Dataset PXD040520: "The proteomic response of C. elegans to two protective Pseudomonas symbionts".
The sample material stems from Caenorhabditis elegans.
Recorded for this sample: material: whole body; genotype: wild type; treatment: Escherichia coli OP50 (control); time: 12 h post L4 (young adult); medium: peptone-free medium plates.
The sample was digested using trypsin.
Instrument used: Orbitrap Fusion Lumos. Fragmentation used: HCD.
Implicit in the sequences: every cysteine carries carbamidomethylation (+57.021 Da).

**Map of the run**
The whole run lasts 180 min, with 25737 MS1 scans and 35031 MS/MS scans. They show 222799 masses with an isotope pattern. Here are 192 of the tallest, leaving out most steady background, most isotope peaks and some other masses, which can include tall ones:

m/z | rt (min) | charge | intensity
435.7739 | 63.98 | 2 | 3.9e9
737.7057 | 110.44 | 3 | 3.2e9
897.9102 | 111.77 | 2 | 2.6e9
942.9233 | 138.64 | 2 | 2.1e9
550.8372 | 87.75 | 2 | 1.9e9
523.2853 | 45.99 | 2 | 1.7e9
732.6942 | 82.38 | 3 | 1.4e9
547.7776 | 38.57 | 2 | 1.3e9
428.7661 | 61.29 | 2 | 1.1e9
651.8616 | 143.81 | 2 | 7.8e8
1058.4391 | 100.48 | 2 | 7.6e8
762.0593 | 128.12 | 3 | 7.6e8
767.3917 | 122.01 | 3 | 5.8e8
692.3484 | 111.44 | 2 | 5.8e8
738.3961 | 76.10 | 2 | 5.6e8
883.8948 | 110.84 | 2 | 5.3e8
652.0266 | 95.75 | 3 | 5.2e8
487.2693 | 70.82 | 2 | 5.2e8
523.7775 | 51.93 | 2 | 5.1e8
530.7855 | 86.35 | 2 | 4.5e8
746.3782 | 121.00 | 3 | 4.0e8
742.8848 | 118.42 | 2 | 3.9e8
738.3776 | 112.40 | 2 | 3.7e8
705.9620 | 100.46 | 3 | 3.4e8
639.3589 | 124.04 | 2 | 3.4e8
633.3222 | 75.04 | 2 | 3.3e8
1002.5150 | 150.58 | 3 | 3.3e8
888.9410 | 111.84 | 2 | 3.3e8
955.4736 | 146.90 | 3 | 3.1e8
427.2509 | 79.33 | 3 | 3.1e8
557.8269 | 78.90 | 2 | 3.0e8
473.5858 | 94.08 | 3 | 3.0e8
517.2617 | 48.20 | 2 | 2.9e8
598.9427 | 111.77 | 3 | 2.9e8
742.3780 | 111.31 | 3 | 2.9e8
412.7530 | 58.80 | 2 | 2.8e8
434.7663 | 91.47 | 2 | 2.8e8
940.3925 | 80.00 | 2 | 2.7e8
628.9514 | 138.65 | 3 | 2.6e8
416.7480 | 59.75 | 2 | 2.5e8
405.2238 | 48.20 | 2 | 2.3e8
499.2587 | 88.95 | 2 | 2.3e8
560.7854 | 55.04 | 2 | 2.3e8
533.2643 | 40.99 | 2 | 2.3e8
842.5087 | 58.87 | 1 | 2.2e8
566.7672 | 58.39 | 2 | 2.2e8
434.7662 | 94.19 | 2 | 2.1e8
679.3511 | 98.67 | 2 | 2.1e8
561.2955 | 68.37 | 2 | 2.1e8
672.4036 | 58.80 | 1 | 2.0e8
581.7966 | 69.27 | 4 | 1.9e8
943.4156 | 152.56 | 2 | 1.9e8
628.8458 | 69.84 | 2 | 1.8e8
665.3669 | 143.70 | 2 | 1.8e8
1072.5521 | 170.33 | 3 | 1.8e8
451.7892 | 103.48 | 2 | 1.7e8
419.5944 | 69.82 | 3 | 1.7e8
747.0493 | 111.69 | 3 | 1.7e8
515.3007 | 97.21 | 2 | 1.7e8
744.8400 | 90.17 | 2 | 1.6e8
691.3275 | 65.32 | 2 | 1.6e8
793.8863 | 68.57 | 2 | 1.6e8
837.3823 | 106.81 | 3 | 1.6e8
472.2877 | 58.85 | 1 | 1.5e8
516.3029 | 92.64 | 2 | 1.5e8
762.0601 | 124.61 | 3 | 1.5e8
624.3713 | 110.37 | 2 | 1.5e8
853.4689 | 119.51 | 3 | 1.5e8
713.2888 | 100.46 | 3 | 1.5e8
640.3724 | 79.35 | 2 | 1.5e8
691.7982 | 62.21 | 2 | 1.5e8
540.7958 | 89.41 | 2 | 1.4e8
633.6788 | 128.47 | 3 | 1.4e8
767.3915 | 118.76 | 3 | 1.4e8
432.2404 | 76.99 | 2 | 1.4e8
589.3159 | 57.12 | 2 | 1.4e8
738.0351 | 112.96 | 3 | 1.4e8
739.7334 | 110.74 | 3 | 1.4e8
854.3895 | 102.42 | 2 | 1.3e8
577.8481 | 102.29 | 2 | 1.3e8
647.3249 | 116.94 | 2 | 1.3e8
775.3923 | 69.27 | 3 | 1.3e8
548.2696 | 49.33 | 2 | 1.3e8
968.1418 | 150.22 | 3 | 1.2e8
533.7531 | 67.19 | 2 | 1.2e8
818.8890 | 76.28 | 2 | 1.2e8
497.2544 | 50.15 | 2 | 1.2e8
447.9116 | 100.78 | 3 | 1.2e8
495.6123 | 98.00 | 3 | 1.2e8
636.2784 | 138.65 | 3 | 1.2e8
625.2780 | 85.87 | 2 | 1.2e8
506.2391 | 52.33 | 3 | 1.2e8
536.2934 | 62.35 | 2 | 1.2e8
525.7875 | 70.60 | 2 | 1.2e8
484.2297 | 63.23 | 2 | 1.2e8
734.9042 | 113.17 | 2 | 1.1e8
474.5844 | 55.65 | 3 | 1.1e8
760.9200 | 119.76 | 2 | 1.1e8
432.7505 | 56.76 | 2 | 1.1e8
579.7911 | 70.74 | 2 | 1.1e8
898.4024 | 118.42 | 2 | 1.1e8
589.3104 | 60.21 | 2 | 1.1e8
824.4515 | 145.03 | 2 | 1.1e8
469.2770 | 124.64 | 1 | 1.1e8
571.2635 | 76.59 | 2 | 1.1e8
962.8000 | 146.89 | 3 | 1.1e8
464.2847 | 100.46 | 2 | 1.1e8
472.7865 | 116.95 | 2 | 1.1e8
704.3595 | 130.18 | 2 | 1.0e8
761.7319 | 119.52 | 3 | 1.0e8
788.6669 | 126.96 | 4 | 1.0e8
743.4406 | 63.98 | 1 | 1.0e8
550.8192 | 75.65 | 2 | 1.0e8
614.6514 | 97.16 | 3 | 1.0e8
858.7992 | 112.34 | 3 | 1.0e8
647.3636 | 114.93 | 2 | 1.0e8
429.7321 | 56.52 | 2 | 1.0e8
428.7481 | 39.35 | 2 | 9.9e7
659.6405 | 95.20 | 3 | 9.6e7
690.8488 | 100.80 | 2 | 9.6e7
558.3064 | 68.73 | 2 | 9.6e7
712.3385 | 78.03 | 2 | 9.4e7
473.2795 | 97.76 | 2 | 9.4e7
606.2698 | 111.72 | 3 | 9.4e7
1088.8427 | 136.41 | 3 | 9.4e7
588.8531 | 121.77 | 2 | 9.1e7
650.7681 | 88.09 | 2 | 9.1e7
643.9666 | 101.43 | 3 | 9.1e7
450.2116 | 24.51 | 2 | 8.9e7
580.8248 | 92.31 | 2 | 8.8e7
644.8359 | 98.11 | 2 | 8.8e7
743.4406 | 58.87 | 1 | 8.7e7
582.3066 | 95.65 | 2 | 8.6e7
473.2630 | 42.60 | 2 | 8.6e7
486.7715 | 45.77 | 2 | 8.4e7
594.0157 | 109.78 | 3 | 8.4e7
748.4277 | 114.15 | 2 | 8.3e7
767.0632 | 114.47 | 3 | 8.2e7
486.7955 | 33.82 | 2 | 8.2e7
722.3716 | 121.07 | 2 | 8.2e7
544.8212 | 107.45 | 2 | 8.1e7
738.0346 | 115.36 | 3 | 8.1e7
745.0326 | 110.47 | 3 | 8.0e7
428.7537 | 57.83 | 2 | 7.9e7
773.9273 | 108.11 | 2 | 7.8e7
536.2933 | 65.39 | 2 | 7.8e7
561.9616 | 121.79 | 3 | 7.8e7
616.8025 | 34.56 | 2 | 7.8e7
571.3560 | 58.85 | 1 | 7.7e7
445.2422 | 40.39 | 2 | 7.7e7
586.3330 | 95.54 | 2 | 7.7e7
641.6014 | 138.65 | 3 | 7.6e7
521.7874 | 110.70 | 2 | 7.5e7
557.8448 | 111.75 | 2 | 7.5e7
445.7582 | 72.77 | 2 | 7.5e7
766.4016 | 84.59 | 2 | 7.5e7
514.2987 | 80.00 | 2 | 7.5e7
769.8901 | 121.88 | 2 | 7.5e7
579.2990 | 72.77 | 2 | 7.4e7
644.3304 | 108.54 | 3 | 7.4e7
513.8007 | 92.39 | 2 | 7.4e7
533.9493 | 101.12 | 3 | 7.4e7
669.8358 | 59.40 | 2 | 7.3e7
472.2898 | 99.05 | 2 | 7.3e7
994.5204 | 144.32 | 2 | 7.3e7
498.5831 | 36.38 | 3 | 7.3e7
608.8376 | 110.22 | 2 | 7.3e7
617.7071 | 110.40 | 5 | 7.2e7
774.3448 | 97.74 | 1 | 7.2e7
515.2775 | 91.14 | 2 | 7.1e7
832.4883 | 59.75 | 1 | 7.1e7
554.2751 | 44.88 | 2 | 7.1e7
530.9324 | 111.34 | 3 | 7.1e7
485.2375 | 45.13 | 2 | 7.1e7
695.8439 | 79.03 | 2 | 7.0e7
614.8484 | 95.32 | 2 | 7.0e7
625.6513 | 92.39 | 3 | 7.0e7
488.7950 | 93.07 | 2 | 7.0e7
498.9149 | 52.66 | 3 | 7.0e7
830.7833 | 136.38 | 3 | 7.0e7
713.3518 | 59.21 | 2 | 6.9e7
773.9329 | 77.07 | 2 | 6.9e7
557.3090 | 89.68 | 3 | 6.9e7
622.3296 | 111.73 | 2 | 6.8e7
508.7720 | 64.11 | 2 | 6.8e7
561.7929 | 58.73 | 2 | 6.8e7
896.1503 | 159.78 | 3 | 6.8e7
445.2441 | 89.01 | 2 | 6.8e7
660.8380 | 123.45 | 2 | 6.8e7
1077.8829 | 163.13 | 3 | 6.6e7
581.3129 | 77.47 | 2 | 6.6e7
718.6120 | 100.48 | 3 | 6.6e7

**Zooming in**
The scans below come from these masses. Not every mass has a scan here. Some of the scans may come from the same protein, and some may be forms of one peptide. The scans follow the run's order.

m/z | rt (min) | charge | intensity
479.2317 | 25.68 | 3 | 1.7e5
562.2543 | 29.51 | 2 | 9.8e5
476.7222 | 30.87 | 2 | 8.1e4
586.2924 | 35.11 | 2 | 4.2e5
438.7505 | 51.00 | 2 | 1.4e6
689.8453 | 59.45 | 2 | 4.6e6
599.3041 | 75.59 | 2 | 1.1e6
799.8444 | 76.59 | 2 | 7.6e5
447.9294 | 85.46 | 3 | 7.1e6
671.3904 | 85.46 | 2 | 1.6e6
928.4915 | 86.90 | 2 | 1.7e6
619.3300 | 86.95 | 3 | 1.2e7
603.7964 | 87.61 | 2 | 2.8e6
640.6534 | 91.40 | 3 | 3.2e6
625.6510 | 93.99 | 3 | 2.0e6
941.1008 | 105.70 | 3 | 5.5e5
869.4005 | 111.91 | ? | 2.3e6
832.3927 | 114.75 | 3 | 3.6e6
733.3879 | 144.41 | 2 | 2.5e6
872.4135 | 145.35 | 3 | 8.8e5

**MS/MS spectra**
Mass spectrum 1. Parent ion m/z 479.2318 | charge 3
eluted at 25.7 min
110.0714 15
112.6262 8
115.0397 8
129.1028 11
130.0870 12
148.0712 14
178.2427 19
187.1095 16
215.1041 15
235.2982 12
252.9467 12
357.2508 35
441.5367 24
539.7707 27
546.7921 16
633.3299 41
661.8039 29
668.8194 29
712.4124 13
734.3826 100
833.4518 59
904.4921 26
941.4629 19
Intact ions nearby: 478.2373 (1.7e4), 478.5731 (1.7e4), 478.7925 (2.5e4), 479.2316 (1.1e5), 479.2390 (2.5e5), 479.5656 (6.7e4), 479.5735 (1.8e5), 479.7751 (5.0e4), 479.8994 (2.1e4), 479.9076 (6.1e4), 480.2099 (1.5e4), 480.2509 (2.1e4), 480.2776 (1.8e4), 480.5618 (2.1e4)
Candidate: not identified

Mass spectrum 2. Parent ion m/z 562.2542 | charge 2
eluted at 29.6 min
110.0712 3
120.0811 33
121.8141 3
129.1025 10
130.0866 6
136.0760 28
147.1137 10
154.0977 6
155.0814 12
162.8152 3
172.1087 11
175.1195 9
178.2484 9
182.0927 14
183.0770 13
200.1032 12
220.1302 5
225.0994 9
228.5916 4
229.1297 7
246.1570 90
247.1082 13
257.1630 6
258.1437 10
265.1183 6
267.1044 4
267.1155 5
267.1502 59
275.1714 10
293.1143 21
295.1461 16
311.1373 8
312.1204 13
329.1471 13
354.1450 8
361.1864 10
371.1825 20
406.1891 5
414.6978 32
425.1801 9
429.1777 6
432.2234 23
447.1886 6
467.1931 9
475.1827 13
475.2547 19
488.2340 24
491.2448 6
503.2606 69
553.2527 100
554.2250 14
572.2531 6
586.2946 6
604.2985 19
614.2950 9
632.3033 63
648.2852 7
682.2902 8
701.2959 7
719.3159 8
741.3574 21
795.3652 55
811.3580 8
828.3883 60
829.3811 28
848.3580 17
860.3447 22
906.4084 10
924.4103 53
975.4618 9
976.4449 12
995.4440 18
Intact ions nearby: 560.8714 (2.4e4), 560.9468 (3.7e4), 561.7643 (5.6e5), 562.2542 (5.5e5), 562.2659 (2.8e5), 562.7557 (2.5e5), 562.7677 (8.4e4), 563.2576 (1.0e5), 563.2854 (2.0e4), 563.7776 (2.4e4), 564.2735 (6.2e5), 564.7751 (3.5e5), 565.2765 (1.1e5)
Candidate: QAEYEAADAR (99%)
Labelled peaks:
ion	m/z
y1 +R	175.1195
y2 +A	246.1570
y3 +D	361.1864
y4 +A	432.2234
y5 +A	503.2606
y6 +E	632.3033
y7 +Y	795.3652
y8 +E	924.4103
y9 +A	995.4440
b2 +QA	200.1032
b3 +E	329.1471
y2-NH3	229.1297
y6-H2O	614.2950
y8-H2O	906.4084
b2-H2O	182.0927
b2-NH3	183.0770
b3-H2O	311.1373
b3-NH3	312.1204
b4-NH3	475.1827
b8-H2O	860.3447
a2	172.1087
precursor-H2O++	553.2527
internal EY-CO	265.1183
internal EY	293.1143
imm. Y	136.0760
Another precursor seems to contribute: FFSHEAEQK/2 at m/z 561.76, with y1 147.1137, y2 275.1714, b2 295.1461, y4 475.2547, y5 604.2985, b5 648.2852, b6 719.3159, y6 741.3574, y7 828.3883, b7 848.3580, y8 975.4618

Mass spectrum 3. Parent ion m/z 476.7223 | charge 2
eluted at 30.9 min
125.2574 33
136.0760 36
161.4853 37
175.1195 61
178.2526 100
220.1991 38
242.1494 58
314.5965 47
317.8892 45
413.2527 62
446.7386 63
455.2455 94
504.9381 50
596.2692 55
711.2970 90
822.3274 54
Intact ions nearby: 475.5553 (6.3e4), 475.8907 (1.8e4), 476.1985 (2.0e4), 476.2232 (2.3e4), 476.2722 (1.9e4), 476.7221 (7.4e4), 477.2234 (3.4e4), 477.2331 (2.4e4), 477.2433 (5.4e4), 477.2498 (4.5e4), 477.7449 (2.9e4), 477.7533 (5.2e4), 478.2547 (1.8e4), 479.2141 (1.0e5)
Candidate: LQDYEER (95%)
Labelled peaks:
ion	m/z
y1 +R	175.1195
y4 +YEE	596.2692
y5 +D	711.2970
b2 +LQ	242.1494
y6-NH3	822.3274
imm. Y	136.0760

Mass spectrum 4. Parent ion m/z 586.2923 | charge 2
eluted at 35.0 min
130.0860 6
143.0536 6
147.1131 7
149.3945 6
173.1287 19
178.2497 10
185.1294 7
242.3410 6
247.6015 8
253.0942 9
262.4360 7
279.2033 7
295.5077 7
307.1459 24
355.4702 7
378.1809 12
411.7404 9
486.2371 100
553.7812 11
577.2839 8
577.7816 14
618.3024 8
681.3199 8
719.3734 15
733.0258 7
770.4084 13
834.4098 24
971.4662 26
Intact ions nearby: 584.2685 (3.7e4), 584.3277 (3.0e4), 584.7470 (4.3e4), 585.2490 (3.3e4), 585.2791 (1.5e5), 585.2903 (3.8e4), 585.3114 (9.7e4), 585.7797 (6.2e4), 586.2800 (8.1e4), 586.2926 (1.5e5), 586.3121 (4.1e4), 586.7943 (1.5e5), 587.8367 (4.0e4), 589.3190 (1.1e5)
Candidate: TVHDEVLACK (99%)
Labelled peaks:
ion	m/z
y1 +K	147.1131
y2 +C	307.1459
y3 +A	378.1809
y6 +EVL	719.3734
y7 +D	834.4098
y8 +H	971.4662
y8++	486.2371
b6	681.3199
y1-NH3	130.0860
a2	173.1287
precursor-H2O++	577.2839
precursor-NH3++	577.7816
internal LA	185.1294
internal HD	253.0942

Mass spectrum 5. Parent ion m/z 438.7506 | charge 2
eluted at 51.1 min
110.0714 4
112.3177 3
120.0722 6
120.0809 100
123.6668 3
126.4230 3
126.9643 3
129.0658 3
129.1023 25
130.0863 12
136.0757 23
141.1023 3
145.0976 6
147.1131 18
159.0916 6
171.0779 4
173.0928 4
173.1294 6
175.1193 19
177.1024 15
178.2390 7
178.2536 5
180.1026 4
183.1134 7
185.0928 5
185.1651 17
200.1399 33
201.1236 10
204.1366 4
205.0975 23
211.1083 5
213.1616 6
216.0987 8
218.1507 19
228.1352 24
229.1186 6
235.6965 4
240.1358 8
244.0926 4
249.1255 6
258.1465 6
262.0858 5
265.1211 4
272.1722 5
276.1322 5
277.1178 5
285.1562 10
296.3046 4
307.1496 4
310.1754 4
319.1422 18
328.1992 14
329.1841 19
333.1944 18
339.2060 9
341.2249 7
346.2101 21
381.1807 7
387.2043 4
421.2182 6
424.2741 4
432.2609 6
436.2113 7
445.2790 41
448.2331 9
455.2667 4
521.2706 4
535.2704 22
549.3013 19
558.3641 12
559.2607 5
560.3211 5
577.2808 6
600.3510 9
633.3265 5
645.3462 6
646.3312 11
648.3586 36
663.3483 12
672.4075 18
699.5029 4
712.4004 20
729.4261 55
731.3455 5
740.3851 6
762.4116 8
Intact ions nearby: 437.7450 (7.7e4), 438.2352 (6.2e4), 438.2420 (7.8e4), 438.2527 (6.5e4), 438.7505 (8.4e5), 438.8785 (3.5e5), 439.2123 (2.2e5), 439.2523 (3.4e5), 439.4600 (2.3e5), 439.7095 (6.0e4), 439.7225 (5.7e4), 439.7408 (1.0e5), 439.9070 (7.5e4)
Candidate: FGNIVQAK (99%)
Labelled peaks:
ion	m/z
y1 +K	147.1131
y2 +A	218.1507
y3 +Q	346.2101
y4 +V	445.2790
y5 +I	558.3641
y6 +N	672.4075
y7 +G	729.4261
b2 +FG	205.0975
b3 +N	319.1422
y1-H2O	129.1023
y1-NH3	130.0863
y2-H2O	200.1399
y2-NH3	201.1236
y3-H2O	328.1992
y3-NH3	329.1841
y7-NH3	712.4004
a2	177.1024
internal IV-CO	185.1651
internal IV	213.1616
internal NI	228.1352
internal GNI	285.1562
internal NIVQ	455.2667
imm. F	120.0809

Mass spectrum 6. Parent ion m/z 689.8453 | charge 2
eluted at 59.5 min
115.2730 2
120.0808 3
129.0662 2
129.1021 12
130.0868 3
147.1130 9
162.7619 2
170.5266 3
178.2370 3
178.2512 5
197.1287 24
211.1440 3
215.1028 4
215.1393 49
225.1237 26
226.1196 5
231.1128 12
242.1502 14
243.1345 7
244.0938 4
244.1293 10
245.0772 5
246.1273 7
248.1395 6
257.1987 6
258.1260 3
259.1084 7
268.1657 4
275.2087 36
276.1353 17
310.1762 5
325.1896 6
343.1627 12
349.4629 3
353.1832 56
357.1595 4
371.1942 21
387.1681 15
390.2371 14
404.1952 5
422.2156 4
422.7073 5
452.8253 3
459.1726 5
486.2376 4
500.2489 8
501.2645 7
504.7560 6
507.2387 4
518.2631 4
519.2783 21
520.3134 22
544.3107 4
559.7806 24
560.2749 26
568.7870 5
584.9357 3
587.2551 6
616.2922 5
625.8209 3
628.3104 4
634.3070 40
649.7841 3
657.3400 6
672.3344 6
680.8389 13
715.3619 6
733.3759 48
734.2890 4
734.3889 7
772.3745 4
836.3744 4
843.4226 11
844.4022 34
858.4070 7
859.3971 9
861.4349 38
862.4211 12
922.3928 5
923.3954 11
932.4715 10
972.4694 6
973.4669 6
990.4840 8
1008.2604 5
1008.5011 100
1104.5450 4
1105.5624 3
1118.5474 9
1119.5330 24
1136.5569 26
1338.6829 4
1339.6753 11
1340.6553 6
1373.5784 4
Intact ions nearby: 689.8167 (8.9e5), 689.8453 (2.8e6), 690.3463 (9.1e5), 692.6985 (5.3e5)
Candidate: ELQFQVDEDKK (99%)
Labelled peaks:
ion	m/z
y1 +K	147.1130
y2 +K	275.2087
y3 +D	390.2371
y4 +E	519.2783
y5 +D	634.3070
y6 +V	733.3759
y7 +Q	861.4349
y8 +F	1008.5011
y8++	504.7560
y9 +Q	1136.5569
y9++	568.7870
b2 +EL	243.1345
b3 +Q	371.1942
b4 +F	518.2631
y1-H2O	129.1021
y1-NH3	130.0868
y2-H2O	257.1987
y4-H2O	501.2645
y5-H2O	616.2922
y6-H2O	715.3619
y7-H2O	843.4226
y7-NH3	844.4022
y7-H2O++	422.2156
y7-NH3++	422.7073
y8-H2O	990.4840
y9-H2O	1118.5474
y9-NH3	1119.5330
y9-H2O++	559.7806
y9-NH3++	560.2749
b2-H2O	225.1237
b3-H2O	353.1832
b4-H2O	500.2489
b5-H2O	628.3104
a2	215.1393
precursor-H2O++	680.8389
internal VD	215.1028
internal LQ	242.1502
internal DK	244.1293
internal DE	245.0772
internal QF-CO	248.1395
internal QF	276.1353
internal QVD	343.1627
internal QFQ	404.1952
internal VDED	459.1726
imm. F	120.0808

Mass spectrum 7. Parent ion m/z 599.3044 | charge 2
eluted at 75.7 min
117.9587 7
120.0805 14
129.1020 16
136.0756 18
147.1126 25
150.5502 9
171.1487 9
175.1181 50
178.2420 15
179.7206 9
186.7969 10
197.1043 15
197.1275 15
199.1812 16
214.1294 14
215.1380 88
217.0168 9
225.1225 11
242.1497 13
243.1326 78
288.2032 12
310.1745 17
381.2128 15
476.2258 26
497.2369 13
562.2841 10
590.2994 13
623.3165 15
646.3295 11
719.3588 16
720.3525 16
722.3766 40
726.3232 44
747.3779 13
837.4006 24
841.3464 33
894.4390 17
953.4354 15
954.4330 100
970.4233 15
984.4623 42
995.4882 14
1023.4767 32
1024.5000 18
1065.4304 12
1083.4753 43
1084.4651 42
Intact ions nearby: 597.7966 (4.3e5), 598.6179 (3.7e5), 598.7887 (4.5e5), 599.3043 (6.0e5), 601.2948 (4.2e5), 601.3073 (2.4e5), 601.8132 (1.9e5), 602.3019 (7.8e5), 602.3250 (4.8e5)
Candidate: GRFDVATFER (99%)
Labelled peaks:
ion	m/z
y1 +R	175.1181
y5	623.3165
y6 +V	722.3766
y7 +D	837.4006
y8 +F	984.4623
b2 +GR	214.1294
b4 +FD	476.2258
b6 +VA	646.3295
b7 +T	747.3779
b8 +F	894.4390
b9 +E	1023.4767
y9-NH3++	562.2841
b2-NH3	197.1043
a9	995.4882
precursor-H2O++	590.2994
imm. F	120.0805
Another precursor seems to contribute: IELDTEDAYK/2 at m/z 598.79, with y1 147.1126, b2 243.1326, y2 310.1745, y3 381.2128, y6 726.3232, y8 954.4330, y9 1083.4753

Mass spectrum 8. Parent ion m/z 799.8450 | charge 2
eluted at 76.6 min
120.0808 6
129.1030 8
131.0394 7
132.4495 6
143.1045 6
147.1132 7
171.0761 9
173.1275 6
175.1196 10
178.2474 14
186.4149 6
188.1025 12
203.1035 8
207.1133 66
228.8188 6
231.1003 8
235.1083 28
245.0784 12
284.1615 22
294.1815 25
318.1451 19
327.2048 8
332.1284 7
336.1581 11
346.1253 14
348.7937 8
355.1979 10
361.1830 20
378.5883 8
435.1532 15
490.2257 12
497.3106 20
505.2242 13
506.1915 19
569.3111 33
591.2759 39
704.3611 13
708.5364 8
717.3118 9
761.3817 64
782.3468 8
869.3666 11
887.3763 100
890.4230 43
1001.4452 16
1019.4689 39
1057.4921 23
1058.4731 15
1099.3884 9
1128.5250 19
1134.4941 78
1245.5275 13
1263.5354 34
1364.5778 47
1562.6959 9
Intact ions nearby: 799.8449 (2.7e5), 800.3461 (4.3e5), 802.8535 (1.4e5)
Candidate: SFTEDEEGLTEGER (99%)
Labelled peaks:
ion	m/z
y1 +R	175.1196
y3 +GE	361.1830
y4 +E	490.2257
y5 +T	591.2759
y6 +L	704.3611
y7 +G	761.3817
y8 +E	890.4230
y9 +E	1019.4689
y10 +D	1134.4941
y11 +E	1263.5354
y12 +T	1364.5778
b2 +SF	235.1083
b3 +T	336.1581
y11-H2O	1245.5275
b3-H2O	318.1451
a2	207.1133
internal TE-CO	203.1035
internal TE	231.1003
internal ED	245.0784
internal TED	346.1253
imm. F	120.0808

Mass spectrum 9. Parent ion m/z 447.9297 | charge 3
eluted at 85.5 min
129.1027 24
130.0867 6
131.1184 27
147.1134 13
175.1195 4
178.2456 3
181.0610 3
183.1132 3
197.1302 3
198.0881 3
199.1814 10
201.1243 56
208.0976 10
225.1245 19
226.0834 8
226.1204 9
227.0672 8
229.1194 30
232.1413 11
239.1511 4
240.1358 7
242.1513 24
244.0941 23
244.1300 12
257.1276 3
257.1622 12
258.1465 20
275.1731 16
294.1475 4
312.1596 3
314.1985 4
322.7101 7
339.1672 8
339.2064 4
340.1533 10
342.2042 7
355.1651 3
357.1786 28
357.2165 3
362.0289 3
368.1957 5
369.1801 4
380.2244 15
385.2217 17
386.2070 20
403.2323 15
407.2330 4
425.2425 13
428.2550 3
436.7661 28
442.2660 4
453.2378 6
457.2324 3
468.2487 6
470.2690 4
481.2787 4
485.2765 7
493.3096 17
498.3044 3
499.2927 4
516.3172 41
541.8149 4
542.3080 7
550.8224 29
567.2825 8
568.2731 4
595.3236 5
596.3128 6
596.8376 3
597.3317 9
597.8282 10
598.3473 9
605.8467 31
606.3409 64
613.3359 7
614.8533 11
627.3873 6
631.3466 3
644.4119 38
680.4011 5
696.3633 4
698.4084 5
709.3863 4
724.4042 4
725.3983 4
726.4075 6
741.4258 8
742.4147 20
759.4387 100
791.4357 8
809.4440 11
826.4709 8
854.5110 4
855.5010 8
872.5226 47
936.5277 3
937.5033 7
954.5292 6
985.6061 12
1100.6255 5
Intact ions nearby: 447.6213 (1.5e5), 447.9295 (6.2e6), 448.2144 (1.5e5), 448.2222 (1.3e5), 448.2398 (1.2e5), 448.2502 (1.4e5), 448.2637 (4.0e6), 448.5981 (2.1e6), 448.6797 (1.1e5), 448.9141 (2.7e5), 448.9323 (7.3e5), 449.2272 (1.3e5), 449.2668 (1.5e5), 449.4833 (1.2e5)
Candidate: LQDLIDKLQQK (99%)
Labelled peaks:
ion	m/z
y1 +K	147.1134
y2 +Q	275.1731
y3 +Q	403.2323
y4 +L	516.3172
y5 +K	644.4119
y5++	322.7101
y6 +D	759.4387
y6++	380.2244
y7 +I	872.5226
y7++	436.7661
y8 +L	985.6061
y8++	493.3096
y9++ +D	550.8224
y10++ +Q	614.8533
b2 +LQ	242.1513
b3 +D	357.1786
b4 +L	470.2690
b7 +IDK	826.4709
b10++ +LQQ	598.3473
y1-H2O	129.1027
y1-NH3	130.0867
y2-H2O	257.1622
y2-NH3	258.1465
y3-H2O	385.2217
y3-NH3	386.2070
y4-H2O	498.3044
y4-NH3	499.2927
y5-NH3	627.3873
y5-NH3++	314.1985
y6-H2O	741.4258
y6-NH3	742.4147
y7-H2O	854.5110
y7-NH3	855.5010
y7-NH3++	428.2550
y9-H2O++	541.8149
y9-NH3++	542.3080
y10-H2O++	605.8467
y10-NH3++	606.3409
b2-NH3	225.1245
b3-H2O	339.1672
b3-NH3	340.1533
b4-NH3	453.2378
b7-NH3	809.4440
a4	442.2660
internal DL-CO	201.1243
internal DL	229.1194
internal QD	244.0941
internal DK	244.1300
internal QQ	257.1276
internal DLI	342.2042
internal IDK	357.2165
internal DLID	457.2324
internal DKLQ	485.2765

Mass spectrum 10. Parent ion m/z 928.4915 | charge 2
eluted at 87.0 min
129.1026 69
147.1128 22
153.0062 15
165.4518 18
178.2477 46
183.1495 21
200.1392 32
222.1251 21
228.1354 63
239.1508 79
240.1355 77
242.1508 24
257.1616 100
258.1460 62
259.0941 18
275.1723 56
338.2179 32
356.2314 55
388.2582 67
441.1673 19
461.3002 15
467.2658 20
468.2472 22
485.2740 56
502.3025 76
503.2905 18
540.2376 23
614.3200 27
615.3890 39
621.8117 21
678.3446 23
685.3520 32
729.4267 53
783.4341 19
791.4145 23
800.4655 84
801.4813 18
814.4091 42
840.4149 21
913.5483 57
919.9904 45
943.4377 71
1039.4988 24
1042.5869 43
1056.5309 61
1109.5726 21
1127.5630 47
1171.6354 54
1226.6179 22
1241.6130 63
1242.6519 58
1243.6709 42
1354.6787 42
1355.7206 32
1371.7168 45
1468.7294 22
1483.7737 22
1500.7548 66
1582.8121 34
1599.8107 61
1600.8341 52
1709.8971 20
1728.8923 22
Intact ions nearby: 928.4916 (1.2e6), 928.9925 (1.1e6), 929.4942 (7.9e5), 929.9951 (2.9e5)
Candidate: KQVEEAEELANLNLQK (99%)
Labelled peaks:
ion	m/z
y1 +K	147.1128
y2 +Q	275.1723
y3 +L	388.2582
y4 +N	502.3025
y5 +L	615.3890
y6 +N	729.4267
y7 +A	800.4655
y8 +L	913.5483
y9 +E	1042.5869
y10 +E	1171.6354
y11 +A	1242.6519
y12 +E	1371.7168
y13 +E	1500.7548
y14 +V	1599.8107
b2 +KQ	257.1616
b3 +V	356.2314
b4 +E	485.2740
b5 +E	614.3200
b6 +A	685.3520
b7 +E	814.4091
b8 +E	943.4377
b9 +L	1056.5309
b10 +A	1127.5630
b11 +N	1241.6130
b12 +L	1354.6787
b13 +N	1468.7294
b14++ +L	791.4145
b15 +Q	1709.8971
y1-H2O	129.1026
y2-NH3	258.1460
y7-NH3	783.4341
y14-NH3	1582.8121
b2-H2O	239.1508
b2-NH3	240.1355
b3-H2O	338.2179
b4-H2O	467.2658
b4-NH3	468.2472
b9-NH3	1039.4988
precursor-NH3++	919.9904
internal QV-CO	200.1392
internal QV	228.1354
internal LQ	242.1508
internal EE	259.0941

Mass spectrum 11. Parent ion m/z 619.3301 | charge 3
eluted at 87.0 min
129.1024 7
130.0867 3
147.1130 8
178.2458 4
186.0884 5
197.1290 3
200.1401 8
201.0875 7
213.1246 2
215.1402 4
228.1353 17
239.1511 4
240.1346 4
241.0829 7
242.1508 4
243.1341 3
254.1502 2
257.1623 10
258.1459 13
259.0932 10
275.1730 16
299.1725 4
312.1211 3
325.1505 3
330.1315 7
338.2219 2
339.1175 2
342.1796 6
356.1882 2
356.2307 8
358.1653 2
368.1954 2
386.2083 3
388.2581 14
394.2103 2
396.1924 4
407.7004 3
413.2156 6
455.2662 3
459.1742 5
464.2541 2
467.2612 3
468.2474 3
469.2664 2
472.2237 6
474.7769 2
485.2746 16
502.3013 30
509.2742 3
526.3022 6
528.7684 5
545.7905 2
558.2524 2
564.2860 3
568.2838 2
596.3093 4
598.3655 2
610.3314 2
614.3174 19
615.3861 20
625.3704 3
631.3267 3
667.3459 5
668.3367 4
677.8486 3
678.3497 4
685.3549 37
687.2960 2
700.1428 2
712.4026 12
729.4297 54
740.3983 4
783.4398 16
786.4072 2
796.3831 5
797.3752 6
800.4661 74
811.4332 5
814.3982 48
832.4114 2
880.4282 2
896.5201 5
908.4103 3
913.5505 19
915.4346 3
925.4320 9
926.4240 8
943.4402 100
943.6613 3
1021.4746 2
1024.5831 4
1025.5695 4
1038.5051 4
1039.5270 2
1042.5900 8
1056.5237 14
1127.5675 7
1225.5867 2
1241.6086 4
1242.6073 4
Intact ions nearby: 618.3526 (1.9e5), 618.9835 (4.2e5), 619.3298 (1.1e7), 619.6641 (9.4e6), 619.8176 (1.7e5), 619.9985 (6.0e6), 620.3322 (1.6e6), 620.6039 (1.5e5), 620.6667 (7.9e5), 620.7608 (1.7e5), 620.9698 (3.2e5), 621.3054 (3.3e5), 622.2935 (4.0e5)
Same neutral mass as scan 10, in a different charge state and at about the same time. Recurring here: scan 10's y2, y3, y4, y5, y6, y7, y8 and y9.
Candidate: KQVEEAEELANLNLQK (99%)
Labelled peaks:
ion	m/z
y1 +K	147.1130
y2 +Q	275.1730
y3 +L	388.2581
y4 +N	502.3013
y5 +L	615.3861
y6 +N	729.4297
y7 +A	800.4661
y8 +L	913.5505
y9 +E	1042.5900
b2 +KQ	257.1623
b3 +V	356.2307
b4 +E	485.2746
b5 +E	614.3174
b6 +A	685.3549
b7 +E	814.3982
b7++	407.7004
b8 +E	943.4402
b8++	472.2237
b9 +L	1056.5237
b9++	528.7684
b10 +A	1127.5675
b10++	564.2860
b11 +N	1241.6086
b12++ +L	677.8486
y1-H2O	129.1024
y1-NH3	130.0867
y2-NH3	258.1459
y6-NH3	712.4026
y7-NH3	783.4398
y8-NH3	896.5201
y9-H2O	1024.5831
y9-NH3	1025.5695
b2-H2O	239.1511
b2-NH3	240.1346
b3-H2O	338.2219
b4-H2O	467.2612
b4-NH3	468.2474
b5-H2O	596.3093
b6-H2O	667.3459
b7-H2O	796.3831
b7-NH3	797.3752
b8-H2O	925.4320
a7	786.4072
internal AN	186.0884
internal QV-CO	200.1401
internal EA	201.0875
internal EL-CO	215.1402
internal QV	228.1353
internal EE-H2O	241.0829
internal LQ	242.1508
internal EL	243.1341
internal EE	259.0932
internal LAN	299.1725
internal EEA-H2O	312.1211
internal EEA	330.1315
internal NLN	342.1796
internal VEE	358.1653
internal ANLN	413.2156
internal NLNL	455.2662
internal EEAE	459.1742
b12++ isotope	678.3497
b11 isotope	1242.6073

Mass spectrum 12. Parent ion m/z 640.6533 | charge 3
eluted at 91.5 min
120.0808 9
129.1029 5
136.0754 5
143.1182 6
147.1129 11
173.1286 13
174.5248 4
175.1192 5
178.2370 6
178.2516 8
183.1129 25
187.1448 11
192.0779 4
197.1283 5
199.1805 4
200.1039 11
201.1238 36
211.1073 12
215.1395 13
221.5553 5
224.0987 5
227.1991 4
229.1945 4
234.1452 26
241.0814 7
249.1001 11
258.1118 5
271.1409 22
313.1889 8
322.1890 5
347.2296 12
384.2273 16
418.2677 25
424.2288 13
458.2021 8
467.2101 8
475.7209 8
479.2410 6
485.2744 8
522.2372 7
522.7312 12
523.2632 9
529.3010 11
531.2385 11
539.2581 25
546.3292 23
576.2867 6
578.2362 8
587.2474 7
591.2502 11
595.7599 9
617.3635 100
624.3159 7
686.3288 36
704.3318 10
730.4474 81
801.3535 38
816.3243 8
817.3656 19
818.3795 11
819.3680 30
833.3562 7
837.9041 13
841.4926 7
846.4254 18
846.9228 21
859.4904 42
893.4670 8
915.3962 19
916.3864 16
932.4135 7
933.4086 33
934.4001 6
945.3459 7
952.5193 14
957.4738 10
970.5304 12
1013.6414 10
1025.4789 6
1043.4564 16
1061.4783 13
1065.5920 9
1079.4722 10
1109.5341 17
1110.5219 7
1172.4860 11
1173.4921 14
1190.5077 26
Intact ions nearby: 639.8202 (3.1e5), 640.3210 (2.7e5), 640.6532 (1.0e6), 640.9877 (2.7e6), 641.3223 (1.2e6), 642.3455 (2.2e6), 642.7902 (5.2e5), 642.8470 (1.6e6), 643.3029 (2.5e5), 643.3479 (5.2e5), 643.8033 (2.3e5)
Candidate: EVGRDFDNQEIAQAISK (99%)
Labelled peaks:
ion	m/z
y1 +K	147.1129
y2 +S	234.1452
y3 +I	347.2296
y4 +A	418.2677
y5 +Q	546.3292
y6 +A	617.3635
y7 +I	730.4474
y8 +E	859.4904
y15++	846.4254
b6	704.3318
b7 +D	819.3680
b8 +N	933.4086
b8++	467.2101
b9 +Q	1061.4783
b9++	531.2385
b10 +E	1190.5077
b10++	595.7599
y1-H2O	129.1029
y5-NH3	529.3010
y9-NH3	970.5304
y9-H2O++	485.2744
y15-NH3++	837.9041
b2-H2O	211.1073
b4-H2O	424.2288
b5-H2O	539.2581
b6-H2O	686.3288
b7-H2O	801.3535
b8-H2O	915.3962
b8-NH3	916.3864
b8-H2O++	458.2021
b9-H2O	1043.4564
b9-H2O++	522.2372
b9-NH3++	522.7312
b10-NH3	1173.4921
b10-NH3++	587.2474
a2	201.1238
internal AQ	200.1039
internal AQA	271.1409
internal IAQ	313.1889
internal IAQA	384.2273
imm. F	120.0808
y15++ isotope	846.9228

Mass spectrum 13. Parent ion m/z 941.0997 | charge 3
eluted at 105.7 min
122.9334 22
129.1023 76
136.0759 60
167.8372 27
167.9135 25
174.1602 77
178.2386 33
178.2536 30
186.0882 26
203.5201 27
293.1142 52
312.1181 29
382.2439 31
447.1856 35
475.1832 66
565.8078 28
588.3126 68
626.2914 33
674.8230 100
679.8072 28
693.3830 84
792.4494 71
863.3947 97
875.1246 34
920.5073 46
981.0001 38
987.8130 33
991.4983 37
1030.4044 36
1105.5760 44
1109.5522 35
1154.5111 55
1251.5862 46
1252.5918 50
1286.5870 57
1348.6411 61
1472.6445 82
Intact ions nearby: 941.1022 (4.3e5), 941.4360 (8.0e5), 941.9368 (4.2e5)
Candidate: (pyro)-QAEYEAADARDQANEANAQVSSLTSAK (90%)
Labelled peaks:
ion	m/z
y7	693.3830
y8 +V	792.4494
y9 +Q	920.5073
y11 +NA	1105.5760
y19++	981.0001
y22++ +AAD	1109.5522
b3 +(pyro)-QAE	312.1181
b4 +Y	475.1832
y1-H2O	129.1023
a4	447.1856
imm. Y	136.0759

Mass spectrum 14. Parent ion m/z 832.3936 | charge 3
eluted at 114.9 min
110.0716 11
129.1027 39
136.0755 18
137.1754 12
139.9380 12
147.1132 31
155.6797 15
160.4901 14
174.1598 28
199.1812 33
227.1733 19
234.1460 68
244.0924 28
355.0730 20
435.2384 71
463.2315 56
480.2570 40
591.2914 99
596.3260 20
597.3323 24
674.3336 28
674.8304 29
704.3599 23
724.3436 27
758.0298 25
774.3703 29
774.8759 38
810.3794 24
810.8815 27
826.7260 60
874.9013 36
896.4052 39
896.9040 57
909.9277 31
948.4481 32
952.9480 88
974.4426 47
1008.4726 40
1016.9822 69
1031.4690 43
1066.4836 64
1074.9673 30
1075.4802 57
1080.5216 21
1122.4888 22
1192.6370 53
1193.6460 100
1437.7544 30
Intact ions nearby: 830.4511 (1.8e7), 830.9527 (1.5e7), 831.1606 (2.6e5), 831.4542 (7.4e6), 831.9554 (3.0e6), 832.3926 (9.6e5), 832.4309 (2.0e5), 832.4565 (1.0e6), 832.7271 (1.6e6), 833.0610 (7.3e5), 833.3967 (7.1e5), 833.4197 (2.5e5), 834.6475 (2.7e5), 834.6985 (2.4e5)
Candidate: (pyro)-QLTHQLEDAEERADQAENSLSK (99%)
Labelled peaks:
ion	m/z
y1 +K	147.1132
y2 +S	234.1460
y12++	674.3336
y14++ +AE	774.3703
y16++ +ED	896.4052
y17++ +L	952.9480
y18++ +Q	1016.9822
b4	463.2315
b5 +Q	591.2914
b8 +LED	948.4481
b14++	810.3794
b16++ +QA	909.9277
b17++ +E	974.4426
b18++ +N	1031.4690
b19++ +S	1074.9673
y1-H2O	129.1027
y18-NH3++	1008.4726
a4	435.2384
precursor-NH3+++	826.7260
internal DQ	244.0924
internal LTHQ	480.2570
imm. H	110.0716
y12++ isotope	674.8304
y14++ isotope	774.8759
b14++ isotope	810.8815
y16++ isotope	896.9040

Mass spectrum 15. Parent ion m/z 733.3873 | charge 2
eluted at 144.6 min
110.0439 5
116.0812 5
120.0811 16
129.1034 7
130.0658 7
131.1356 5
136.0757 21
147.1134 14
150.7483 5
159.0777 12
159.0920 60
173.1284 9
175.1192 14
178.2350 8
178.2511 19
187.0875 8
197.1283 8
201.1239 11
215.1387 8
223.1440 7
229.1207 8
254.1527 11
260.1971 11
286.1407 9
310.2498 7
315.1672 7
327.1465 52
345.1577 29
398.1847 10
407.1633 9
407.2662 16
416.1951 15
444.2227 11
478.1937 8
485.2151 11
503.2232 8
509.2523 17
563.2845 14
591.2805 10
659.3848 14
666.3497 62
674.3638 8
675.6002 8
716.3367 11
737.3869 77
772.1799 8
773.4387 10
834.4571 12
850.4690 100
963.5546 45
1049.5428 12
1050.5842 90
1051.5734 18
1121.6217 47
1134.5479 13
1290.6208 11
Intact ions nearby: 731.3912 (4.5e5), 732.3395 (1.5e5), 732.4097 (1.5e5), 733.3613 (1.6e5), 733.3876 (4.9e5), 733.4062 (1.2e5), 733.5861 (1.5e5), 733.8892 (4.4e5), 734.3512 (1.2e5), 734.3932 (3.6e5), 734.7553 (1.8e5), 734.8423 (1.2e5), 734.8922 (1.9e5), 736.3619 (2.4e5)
Candidate: ASWASILAGSDFIK (99%)
Labelled peaks:
ion	m/z
y1 +K	147.1134
y2 +I	260.1971
y3 +F	407.2662
y6 +GSD	666.3497
y7 +A	737.3869
y8 +L	850.4690
y9 +I	963.5546
y10 +S	1050.5842
y11 +A	1121.6217
b2 +AS	159.0777
b3 +W	345.1577
b4 +A	416.1951
b5 +S	503.2232
y1-H2O	129.1034
b3-H2O	327.1465
b4-H2O	398.1847
b5-H2O	485.2151
internal SI-CO	173.1284
internal SI	201.1239
imm. F	120.0811
imm. W	159.0920

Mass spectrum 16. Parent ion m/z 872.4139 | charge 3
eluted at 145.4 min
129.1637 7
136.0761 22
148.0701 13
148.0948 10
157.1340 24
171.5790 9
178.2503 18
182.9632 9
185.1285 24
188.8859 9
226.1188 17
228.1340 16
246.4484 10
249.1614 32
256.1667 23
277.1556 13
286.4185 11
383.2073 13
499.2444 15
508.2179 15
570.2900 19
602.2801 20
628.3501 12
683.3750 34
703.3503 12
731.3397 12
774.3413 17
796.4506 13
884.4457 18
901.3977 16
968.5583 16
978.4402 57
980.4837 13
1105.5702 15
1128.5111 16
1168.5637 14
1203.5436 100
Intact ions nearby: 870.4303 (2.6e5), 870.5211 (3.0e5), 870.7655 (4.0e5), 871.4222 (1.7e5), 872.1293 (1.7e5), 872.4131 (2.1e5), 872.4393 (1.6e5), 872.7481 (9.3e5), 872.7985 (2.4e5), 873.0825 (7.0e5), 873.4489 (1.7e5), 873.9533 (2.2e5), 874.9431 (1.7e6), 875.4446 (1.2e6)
Candidate: AIAAQDLIQEEETPQGFFEDHGLG (90%)
Labelled peaks:
ion	m/z
y4	383.2073
y7 +FED	774.3413
y9 +GF	978.4402
y11 +PQ	1203.5436
y11++	602.2801
b2 +AI	185.1285
b3 +A	256.1667
b6 +AQD	570.2900
b7 +L	683.3750
b8 +I	796.4506
y3-H2O	228.1340
y16-H2O++	901.3977
a2	157.1340
internal PQ	226.1188

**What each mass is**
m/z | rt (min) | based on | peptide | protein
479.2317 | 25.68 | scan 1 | not assigned | -
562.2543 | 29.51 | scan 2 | QAEYEAADAR | unc-54
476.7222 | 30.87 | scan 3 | LQDYEER | tnt-3
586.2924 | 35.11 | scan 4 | TVHDEVLACK | F09E5.3
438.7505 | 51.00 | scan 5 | FGNIVQAK | tnt-3
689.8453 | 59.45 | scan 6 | ELQFQVDEDKK | unc-54
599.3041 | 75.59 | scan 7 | GRFDVATFER | F09E5.3
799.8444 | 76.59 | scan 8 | SFTEDEEGLTEGER | tnt-3
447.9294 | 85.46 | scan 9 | LQDLIDKLQQK | unc-54
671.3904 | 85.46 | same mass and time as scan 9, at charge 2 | LQDLIDKLQQK | unc-54
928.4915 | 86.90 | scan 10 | KQVEEAEELANLNLQK | unc-54
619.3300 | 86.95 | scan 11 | KQVEEAEELANLNLQK | unc-54
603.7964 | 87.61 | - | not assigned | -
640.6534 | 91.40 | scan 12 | EVGRDFDNQEIAQAISK | F09E5.3
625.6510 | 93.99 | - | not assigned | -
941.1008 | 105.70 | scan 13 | (pyro)-QAEYEAADARDQANEANAQVSSLTSAK | unc-54
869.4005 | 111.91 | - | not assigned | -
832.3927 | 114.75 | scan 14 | (pyro)-QLTHQLEDAEERADQAENSLSK | unc-54
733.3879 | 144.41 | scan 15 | ASWASILAGSDFIK | F09E5.3
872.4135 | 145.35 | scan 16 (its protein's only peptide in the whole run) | AIAAQDLIQEEETPQGFFEDHGLG | aps-1 (rests on one peptide)

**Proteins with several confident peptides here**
- Scans 2, 6, 9, 10, 11, 13 and 14: 6 peptides of Myosin-4 (unc-54, P02566). These scans cover residues 1710-1736, 1858-1868, 1873-1883, 1889-1904 and 1907-1928 of its 1963 residues.
- Scans 3, 5 and 8: 3 peptides of TropoNin T (tnt-3, A0A4V6M4Y3). These scans cover residues 895-908, 925-931 and 1028-1035 of its 1235 residues.
- Scans 4, 7, 12 and 15: 4 peptides of Putative deoxyribose-phosphate aldolase (F09E5.3, Q19264). These scans cover residues 18-44, 172-181 and 207-220 of its 303 residues.